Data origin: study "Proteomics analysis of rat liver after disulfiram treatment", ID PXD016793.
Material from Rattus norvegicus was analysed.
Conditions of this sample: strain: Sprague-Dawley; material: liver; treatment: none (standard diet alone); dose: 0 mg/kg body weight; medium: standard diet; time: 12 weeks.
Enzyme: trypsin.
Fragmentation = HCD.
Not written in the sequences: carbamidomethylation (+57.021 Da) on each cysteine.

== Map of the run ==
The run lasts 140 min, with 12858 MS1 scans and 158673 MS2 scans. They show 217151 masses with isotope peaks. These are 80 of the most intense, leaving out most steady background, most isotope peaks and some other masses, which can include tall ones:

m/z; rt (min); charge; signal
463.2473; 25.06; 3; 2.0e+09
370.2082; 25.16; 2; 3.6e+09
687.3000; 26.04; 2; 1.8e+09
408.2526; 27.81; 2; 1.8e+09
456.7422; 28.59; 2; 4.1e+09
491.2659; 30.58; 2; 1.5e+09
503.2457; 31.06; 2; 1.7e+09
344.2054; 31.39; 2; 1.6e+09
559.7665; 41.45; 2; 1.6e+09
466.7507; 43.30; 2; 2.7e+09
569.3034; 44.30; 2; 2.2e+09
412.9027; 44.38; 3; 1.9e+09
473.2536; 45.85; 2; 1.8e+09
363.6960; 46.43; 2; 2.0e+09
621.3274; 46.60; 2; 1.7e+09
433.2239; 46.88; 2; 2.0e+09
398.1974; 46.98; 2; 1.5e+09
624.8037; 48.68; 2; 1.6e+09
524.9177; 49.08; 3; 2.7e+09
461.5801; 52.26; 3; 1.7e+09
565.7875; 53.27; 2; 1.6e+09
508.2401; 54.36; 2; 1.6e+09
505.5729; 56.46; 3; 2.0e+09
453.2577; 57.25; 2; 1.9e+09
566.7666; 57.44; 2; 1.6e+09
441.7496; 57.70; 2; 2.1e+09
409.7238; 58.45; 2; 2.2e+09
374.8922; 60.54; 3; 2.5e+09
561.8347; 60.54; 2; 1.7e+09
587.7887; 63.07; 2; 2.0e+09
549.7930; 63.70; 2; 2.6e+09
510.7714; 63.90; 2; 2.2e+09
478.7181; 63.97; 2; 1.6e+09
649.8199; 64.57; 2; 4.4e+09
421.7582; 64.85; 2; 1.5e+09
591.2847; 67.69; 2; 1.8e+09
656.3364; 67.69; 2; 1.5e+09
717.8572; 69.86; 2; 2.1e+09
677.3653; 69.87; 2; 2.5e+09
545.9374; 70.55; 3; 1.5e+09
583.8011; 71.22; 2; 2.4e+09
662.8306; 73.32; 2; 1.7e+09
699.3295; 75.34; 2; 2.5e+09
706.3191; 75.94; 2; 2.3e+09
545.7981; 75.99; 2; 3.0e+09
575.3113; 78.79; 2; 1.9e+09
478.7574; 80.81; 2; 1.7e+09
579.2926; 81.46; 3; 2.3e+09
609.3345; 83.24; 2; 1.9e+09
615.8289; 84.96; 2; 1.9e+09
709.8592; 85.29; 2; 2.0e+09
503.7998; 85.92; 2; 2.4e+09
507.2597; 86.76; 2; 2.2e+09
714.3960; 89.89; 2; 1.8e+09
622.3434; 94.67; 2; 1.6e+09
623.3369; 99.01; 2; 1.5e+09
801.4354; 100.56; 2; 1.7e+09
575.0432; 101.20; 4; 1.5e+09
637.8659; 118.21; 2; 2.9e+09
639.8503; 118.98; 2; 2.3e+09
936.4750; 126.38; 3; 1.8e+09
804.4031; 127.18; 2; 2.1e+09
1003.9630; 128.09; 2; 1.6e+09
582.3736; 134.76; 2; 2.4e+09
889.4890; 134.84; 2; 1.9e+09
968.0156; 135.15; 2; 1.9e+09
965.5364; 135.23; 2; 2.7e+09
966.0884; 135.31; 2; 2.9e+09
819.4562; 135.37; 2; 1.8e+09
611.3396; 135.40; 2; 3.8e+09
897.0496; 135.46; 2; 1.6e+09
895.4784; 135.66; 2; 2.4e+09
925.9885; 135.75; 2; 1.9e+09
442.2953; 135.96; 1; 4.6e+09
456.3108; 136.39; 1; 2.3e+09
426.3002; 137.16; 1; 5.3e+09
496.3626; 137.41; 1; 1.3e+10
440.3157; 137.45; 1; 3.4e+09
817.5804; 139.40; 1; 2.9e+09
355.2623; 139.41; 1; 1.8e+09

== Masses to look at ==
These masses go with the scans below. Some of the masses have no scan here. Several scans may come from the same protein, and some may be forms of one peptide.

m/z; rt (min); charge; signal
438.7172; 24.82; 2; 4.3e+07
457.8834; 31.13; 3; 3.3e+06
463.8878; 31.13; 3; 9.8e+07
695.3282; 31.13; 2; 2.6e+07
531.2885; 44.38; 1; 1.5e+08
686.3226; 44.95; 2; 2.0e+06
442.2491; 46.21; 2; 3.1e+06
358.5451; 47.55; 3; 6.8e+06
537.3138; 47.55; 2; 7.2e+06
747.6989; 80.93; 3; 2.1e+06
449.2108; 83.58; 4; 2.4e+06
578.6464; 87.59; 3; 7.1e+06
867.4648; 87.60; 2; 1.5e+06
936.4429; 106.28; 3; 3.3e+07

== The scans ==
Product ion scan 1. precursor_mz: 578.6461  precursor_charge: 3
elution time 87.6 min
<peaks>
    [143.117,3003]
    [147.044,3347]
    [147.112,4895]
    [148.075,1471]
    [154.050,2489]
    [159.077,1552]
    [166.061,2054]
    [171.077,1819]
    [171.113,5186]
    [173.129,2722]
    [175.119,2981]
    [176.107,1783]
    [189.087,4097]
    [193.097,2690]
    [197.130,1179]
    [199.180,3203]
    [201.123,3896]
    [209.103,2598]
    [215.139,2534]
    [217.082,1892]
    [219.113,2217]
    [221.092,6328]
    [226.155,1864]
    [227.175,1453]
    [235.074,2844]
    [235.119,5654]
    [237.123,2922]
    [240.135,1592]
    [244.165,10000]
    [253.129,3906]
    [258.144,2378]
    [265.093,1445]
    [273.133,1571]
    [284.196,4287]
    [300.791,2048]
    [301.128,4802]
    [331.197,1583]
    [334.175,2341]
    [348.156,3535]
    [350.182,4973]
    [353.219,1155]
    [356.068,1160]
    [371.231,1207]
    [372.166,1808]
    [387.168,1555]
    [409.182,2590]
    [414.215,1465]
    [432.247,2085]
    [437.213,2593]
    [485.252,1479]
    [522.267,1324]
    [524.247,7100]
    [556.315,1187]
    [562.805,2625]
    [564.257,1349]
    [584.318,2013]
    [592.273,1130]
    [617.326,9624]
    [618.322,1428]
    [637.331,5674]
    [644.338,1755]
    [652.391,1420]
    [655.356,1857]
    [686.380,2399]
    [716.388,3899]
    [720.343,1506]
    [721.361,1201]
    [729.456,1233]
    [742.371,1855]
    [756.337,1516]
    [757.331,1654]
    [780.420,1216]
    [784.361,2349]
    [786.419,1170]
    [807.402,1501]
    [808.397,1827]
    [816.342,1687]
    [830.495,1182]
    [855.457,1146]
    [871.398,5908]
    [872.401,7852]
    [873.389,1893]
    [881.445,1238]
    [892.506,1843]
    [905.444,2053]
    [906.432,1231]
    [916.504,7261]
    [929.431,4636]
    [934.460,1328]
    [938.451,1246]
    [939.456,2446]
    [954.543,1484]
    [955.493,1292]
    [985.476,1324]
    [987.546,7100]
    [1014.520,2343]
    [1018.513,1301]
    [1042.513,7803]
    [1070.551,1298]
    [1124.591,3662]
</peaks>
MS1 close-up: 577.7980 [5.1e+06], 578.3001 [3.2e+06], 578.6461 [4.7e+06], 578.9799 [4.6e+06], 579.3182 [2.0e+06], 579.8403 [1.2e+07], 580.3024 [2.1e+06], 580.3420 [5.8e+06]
Ranked matches:
  YGLIYHASLVGQTSPK - secure, 99%
Protein: Nucleolar protein 58 (Nop58, Q9QZ86)
Ions assigned: 147.112 y1+; 244.165 y2+; 331.197 y3+; 432.247 y4+; 617.326 y6+; 716.388 y7+; 916.504 y9+; 987.546 y10+; 1124.591 y11+; 562.805 y11++; 644.338 y12++; 221.092 b2+; 334.175 b3+; 905.444 b8+; 226.155 y2-H2O+; 350.182 y7-NH3++; 193.097 a2+; 284.196 int(GLI); 371.231 int(ASLV); 372.166 int(YHA); 414.215 int(IYH); 485.252 int(IYHA)

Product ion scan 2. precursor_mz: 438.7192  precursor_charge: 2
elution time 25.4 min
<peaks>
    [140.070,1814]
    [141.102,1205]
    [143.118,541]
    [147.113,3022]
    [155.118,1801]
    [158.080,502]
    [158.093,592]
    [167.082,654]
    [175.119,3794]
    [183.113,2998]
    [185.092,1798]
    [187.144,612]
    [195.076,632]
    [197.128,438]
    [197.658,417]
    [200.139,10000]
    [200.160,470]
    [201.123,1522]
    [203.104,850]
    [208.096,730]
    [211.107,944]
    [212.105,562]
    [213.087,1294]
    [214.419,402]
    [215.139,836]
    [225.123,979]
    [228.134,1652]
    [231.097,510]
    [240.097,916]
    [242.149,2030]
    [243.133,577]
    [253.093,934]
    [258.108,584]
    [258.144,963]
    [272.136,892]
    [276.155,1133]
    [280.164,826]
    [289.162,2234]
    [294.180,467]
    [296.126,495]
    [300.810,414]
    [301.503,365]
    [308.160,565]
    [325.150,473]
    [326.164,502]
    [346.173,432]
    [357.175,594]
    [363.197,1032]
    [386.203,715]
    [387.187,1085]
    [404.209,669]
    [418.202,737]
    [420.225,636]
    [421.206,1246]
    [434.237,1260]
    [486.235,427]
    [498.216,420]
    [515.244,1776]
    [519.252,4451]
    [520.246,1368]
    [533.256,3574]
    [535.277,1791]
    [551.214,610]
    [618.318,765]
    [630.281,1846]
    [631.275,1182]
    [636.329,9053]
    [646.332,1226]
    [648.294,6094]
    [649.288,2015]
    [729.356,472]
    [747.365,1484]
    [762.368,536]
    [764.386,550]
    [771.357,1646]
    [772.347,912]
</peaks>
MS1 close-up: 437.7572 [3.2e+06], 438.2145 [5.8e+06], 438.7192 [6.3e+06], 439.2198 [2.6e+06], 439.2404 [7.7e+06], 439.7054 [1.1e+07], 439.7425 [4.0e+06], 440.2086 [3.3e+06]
Ranked matches:
  ETIEQEK - probable, 85%
Protein: Thymosin beta-4 (Tmsb4x, P62329) (or a close relative)
Ions assigned: 147.113 y1+; 276.155 y2+; 404.209 y3+; 533.256 y4+; 231.097 b2+; 258.144 y2-H2O+; 386.203 y3-H2O+; 387.187 y3-NH3+; 515.244 y4-H2O+; 213.087 b2-H2O+; 203.104 a2+
Probable second peptide in the scan: LQTTATSR (2+, m/z 439.24): 175.119 y1+; 242.149 b2+; 363.197 y3+; 434.237 y4+; 636.329 y6+; 764.386 y7+

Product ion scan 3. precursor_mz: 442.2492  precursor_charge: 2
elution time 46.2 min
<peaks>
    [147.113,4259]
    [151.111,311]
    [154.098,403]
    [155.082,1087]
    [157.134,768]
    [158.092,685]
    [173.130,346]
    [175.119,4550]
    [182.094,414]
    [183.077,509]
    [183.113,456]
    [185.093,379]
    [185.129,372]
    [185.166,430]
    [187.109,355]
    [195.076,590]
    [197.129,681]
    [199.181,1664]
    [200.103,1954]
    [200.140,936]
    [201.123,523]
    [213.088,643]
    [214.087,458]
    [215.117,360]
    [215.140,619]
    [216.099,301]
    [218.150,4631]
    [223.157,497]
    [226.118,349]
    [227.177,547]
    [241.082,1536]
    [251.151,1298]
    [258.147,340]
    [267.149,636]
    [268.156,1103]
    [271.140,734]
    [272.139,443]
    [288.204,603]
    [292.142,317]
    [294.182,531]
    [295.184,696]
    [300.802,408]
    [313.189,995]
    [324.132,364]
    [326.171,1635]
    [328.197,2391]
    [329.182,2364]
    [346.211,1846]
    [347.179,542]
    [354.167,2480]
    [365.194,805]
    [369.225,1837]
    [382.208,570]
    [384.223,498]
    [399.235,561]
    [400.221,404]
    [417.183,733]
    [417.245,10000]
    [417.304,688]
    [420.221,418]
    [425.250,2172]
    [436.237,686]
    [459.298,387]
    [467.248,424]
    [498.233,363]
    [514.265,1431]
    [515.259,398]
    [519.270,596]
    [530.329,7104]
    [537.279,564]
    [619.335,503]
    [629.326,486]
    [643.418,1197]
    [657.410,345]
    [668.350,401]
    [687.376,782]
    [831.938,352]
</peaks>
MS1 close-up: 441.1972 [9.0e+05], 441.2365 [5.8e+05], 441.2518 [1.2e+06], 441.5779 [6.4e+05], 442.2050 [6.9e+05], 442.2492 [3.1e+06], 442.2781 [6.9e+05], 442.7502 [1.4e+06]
Ranked matches:
  (-18.01)-EEILAQAK - favoured, 75%
Protein: Myosin-9 (Myh9, Q62812), if the peptide is right
Ions assigned: 147.113 y1+; 218.150 y2+; 346.211 y3+; 417.245 y4+; 530.329 y5+; 643.418 y6+; 241.082 b2+; 354.167 b3+; 467.248 b4+; 200.140 y2-H2O+; 201.123 y2-NH3+; 328.197 y3-H2O+; 329.182 y3-NH3+; 399.235 y4-H2O+; 400.221 y4-NH3+; 213.088 a2+; 326.171 a3+; 157.134 int(LA-CO); 185.129 int(LA); 199.181 int(IL-CO); 200.103 int(AQ); 227.177 int(IL); 271.140 int(AQA); 313.189 int(LAQ); 384.223 int(LAQA)

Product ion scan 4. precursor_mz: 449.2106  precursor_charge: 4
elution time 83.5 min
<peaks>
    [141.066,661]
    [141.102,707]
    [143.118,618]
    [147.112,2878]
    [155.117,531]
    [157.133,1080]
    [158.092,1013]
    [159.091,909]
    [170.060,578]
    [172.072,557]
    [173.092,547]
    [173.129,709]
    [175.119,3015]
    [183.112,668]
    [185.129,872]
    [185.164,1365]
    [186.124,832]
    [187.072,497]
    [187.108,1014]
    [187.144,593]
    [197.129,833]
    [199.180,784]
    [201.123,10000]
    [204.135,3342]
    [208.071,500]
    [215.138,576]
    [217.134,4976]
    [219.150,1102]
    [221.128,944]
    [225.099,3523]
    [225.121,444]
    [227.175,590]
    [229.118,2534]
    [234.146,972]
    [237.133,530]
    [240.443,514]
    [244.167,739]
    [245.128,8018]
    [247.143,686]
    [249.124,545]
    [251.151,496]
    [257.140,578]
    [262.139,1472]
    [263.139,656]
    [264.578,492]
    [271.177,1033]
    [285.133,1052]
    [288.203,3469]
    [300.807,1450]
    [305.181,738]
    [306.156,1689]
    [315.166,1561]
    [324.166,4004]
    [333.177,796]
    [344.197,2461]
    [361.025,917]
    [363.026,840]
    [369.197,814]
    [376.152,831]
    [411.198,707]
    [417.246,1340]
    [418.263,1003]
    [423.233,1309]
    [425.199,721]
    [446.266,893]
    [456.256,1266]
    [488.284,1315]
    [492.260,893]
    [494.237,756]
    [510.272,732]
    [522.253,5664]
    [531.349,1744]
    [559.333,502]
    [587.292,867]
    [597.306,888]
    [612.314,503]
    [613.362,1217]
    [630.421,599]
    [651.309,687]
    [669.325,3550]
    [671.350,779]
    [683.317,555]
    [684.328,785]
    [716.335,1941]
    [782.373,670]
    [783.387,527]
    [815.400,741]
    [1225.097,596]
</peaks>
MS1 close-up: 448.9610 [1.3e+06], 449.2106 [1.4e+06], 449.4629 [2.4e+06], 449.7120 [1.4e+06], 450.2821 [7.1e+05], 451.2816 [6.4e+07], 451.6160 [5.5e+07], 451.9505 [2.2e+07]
Ranked matches: unknown

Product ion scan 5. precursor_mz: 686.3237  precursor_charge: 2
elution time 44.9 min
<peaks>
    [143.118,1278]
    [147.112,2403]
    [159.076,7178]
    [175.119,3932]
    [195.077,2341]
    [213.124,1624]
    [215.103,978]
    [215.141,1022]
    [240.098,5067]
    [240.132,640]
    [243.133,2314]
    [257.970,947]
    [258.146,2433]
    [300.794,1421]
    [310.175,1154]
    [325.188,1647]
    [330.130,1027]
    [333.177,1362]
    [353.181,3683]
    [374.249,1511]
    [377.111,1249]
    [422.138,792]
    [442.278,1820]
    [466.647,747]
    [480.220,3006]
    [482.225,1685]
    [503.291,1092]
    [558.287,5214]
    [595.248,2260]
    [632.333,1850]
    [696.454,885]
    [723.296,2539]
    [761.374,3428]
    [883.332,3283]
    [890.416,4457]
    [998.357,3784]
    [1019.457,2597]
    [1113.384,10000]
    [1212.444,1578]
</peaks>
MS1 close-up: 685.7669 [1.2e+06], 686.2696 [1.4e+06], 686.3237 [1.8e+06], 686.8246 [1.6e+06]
Ranked matches:
  (-18.01)-EQLEEEEEAKR - favoured, 75%
Protein: a variant or close relative of Myosin-9 (Myh9, Q62812), if the peptide is right
Ions assigned: 175.119 y1+; 374.249 y3+; 503.291 y4+; 632.333 y5+; 761.374 y6+; 890.416 y7+; 1019.457 y8+; 240.098 b2+; 353.181 b3+; 482.225 b4+; 325.188 a3+; 330.130 int(EEA)

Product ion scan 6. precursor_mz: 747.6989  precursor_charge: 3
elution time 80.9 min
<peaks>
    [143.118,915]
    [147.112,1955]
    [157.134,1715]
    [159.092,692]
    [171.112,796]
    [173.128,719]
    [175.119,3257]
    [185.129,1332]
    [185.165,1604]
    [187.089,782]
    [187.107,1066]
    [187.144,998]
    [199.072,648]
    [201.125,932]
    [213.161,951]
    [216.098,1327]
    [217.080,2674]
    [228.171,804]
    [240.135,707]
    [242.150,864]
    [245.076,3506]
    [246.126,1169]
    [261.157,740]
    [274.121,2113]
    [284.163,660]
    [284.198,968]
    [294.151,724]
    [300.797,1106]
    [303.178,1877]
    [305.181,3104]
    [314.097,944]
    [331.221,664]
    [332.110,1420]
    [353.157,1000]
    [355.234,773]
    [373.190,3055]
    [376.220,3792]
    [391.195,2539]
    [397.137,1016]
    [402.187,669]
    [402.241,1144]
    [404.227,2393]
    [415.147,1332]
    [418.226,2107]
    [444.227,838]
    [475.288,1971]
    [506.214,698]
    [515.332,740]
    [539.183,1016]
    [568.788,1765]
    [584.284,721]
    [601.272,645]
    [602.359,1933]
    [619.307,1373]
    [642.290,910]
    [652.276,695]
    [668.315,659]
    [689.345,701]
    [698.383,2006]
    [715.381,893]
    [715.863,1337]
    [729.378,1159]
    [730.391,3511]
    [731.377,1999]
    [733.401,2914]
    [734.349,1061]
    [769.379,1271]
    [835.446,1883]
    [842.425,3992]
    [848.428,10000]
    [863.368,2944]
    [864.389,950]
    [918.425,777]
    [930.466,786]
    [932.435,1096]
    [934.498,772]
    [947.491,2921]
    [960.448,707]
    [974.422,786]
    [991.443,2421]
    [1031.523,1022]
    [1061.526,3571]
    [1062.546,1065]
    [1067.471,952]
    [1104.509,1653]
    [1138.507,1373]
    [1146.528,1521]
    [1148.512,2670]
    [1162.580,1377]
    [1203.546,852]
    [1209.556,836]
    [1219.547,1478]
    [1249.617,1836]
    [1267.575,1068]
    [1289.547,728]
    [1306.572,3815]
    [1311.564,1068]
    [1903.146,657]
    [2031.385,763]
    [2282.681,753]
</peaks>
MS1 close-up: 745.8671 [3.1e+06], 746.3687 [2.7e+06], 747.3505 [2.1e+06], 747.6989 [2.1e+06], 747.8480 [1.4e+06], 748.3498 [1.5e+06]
Ranked matches:
  IRELEGHVSDLQEDLDSER picked at isotope +1 - secure, 99%
Protein: a variant or close relative of Myosin-9 (Myh9, Q62812)
Ions assigned: 175.119 y1+; 391.195 y3+; 506.214 y4+; 619.307 y5+; 863.368 y7+; 991.443 y8+; 1104.509 y9+; 1219.547 y10+; 1306.572 y11+; 698.383 b6+; 835.446 b7+; 418.226 b7++; 934.498 b8+; 568.788 b10++; 373.190 y3-H2O+; 974.422 y8-NH3+; 601.272 y10-H2O++; 1289.547 y11-NH3+; 960.448 b17-NH3++; 314.097 int(DSE-H2O); 332.110 int(DSE)

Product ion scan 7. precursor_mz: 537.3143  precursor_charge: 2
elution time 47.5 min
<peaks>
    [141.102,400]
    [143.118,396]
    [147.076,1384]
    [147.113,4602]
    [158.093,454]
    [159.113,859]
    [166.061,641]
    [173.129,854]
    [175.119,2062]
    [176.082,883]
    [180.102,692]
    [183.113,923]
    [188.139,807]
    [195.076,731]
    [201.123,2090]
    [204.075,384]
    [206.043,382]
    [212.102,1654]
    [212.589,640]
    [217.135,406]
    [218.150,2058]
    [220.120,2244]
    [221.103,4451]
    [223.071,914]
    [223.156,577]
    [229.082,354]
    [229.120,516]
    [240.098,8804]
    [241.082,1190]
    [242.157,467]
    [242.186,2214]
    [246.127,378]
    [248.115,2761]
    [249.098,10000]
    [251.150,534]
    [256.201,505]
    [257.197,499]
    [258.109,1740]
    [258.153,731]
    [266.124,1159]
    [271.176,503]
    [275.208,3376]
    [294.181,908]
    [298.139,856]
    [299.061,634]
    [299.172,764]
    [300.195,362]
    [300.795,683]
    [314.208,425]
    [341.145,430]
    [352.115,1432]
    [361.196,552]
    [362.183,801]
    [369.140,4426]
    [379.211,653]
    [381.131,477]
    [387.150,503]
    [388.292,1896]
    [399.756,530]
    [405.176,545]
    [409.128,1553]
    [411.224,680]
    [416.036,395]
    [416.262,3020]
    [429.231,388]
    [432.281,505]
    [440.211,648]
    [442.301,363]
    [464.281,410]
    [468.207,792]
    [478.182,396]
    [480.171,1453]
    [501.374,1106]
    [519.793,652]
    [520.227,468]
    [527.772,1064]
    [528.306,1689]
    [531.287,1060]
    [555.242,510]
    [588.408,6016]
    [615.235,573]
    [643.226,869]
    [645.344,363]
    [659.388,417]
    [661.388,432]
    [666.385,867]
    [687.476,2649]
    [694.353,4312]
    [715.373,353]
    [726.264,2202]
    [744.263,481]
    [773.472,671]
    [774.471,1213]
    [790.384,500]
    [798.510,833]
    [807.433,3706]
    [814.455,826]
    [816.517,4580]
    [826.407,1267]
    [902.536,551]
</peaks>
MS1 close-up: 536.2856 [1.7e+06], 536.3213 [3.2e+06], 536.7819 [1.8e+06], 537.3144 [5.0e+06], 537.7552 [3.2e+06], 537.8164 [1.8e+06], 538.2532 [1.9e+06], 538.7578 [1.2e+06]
Ranked matches:
  EQEVSILKK - secure, 99%
Protein: Myosin-9 (Myh9, Q62812)
Ions assigned: 147.113 y1+; 275.208 y2+; 388.292 y3+; 501.374 y4+; 588.408 y5+; 687.476 y6+; 816.517 y7+; 258.109 b2+; 387.150 b3+; 257.197 y2-H2O+; 798.510 y7-H2O+; 399.756 y7-H2O++; 464.281 y8-NH3++; 240.098 b2-H2O+; 241.082 b2-NH3+; 369.140 b3-H2O+; 468.207 b4-H2O+; 555.242 b5-H2O+; 528.306 p-H2O++; 314.208 int(SIL); 429.231 int(EVSI); 442.301 int(SILK)

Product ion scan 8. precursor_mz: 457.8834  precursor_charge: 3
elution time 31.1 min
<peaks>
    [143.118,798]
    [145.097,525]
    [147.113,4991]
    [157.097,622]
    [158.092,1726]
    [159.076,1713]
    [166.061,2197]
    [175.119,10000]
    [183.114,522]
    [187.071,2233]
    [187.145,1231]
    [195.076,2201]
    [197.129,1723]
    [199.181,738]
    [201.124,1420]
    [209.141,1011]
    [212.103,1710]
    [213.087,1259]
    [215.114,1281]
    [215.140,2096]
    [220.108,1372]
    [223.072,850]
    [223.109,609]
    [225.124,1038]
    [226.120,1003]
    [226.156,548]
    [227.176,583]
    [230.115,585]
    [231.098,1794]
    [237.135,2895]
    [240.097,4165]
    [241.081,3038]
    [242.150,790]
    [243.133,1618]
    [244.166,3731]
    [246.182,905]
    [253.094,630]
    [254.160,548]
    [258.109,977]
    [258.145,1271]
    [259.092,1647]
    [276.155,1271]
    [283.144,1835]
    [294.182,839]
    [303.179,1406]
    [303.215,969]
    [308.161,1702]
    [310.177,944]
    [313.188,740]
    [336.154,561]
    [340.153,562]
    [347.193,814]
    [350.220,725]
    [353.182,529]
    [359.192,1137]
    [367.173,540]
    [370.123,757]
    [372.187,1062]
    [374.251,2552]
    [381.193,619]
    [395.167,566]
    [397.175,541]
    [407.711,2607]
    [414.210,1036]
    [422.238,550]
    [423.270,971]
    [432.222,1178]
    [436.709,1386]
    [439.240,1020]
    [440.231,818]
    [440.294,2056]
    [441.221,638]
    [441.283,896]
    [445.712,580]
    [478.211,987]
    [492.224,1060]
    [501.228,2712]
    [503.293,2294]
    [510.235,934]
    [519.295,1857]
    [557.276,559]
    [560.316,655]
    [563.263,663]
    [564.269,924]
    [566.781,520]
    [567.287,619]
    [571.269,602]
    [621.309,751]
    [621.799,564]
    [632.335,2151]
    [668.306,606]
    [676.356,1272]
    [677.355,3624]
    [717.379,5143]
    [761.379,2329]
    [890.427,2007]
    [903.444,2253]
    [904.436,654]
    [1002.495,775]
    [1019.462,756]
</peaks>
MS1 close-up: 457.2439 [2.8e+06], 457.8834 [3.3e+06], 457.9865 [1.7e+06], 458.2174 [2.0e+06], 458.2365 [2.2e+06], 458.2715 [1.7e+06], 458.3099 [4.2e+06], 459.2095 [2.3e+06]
Ranked matches:
  (-18.01)-EQLEEEEEAKR - uncertain, 55%
Protein: a variant or close relative of Myosin-9 (Myh9, Q62812), if the peptide is right
Ions assigned: 175.119 y1+; 303.215 y2+; 374.251 y3+; 503.293 y4+; 632.335 y5+; 761.379 y6+; 381.193 y6++; 890.427 y7+; 445.712 y7++; 1019.462 y8+; 510.235 y8++; 566.781 y9++; 240.097 b2+; 353.182 b3+; 158.092 y1-NH3+; 308.161 y5-NH3++; 372.187 y6-H2O++; 436.709 y7-H2O++; 501.228 y8-H2O++; 621.799 y10-H2O++; 223.072 b2-NH3+; 336.154 b3-NH3+; 212.103 a2+; 567.287 y9++ 13C

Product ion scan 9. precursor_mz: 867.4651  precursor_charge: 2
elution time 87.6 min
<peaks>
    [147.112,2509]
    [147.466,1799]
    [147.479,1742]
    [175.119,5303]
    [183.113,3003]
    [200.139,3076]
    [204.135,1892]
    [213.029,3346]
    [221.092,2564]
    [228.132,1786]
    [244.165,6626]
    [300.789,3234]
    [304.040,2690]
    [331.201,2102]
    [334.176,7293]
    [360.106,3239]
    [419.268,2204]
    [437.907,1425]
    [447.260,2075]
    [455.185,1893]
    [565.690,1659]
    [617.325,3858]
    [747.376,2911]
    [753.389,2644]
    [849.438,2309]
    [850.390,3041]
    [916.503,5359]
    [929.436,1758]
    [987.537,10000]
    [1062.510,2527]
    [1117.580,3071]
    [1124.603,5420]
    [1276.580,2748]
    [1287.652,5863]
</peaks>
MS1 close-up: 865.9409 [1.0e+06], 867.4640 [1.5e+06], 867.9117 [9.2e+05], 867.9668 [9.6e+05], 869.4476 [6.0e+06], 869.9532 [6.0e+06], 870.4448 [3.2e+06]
Same neutral mass as scan 1, at another charge and at about the same time. The peaks in common include scan 1's b3+, y1+, y2+, y3+, y6+, y9+, y10+ and y11+.
Ranked matches:
  YGLIYHASLVGQTSPK - secure, 99%
Protein: Nucleolar protein 58 (Nop58, Q9QZ86)
Ions assigned: 147.112 y1+; 244.165 y2+; 331.201 y3+; 617.325 y6+; 916.503 y9+; 987.537 y10+; 1124.603 y11+; 1287.652 y12+; 221.092 b2+; 334.176 b3+; 447.260 b4+; 747.376 b6+; 419.268 a4+

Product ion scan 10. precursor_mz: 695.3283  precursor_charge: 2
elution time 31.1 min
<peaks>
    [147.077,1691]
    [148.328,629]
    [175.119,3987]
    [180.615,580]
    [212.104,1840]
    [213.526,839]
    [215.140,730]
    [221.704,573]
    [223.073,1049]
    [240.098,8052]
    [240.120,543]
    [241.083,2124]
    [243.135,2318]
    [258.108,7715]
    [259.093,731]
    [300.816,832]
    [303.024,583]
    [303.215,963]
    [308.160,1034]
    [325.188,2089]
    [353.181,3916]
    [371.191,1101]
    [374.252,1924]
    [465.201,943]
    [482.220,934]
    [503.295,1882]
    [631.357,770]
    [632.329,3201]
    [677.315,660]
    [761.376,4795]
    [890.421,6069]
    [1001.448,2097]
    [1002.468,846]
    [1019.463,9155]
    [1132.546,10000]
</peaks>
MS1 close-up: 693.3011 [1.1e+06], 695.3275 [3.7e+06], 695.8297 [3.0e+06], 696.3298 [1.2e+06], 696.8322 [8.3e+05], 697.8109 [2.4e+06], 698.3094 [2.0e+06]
Ranked matches:
  EQLEEEEEAKR - secure, 99%
Protein: a variant or close relative of Myosin-9 (Myh9, Q62812)
Ions assigned: 175.119 y1+; 303.215 y2+; 374.252 y3+; 503.295 y4+; 632.329 y5+; 761.376 y6+; 890.421 y7+; 1019.463 y8+; 1132.546 y9+; 258.108 b2+; 371.191 b3+; 308.160 y5-NH3++; 1001.448 y8-H2O+; 240.098 b2-H2O+; 241.083 b2-NH3+; 353.181 b3-H2O+; 482.220 b4-H2O+; 215.140 int(LE-CO); 243.135 int(LE); 259.093 int(EE)

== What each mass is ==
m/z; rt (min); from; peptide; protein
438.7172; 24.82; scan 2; ETIEQEK; Tmsb4x (or a close relative)
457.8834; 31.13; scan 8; (-18.01)-EQLEEEEEAKR (uncertain); a variant or close relative of Myh9, if the peptide is right
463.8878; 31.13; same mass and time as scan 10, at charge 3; EQLEEEEEAKR; a variant or close relative of Myh9
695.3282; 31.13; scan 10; EQLEEEEEAKR; a variant or close relative of Myh9
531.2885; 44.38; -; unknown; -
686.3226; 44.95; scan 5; (-18.01)-EQLEEEEEAKR (uncertain); a variant or close relative of Myh9, if the peptide is right
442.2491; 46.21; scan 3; (-18.01)-EEILAQAK (uncertain); Myh9, if the peptide is right
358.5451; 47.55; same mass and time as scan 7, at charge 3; EQEVSILKK; Myh9
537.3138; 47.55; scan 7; EQEVSILKK; Myh9
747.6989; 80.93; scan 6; IRELEGHVSDLQEDLDSER picked at isotope +1; a variant or close relative of Myh9
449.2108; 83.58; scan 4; unknown; -
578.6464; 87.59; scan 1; YGLIYHASLVGQTSPK; Nop58
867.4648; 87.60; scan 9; YGLIYHASLVGQTSPK; Nop58
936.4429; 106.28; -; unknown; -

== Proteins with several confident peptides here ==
- Scans 6, 7 and 10: 3 peptides of Myosin-9 (Myh9, Q62812) or of its close relatives. Scans 3, 5 and 8 may belong here too.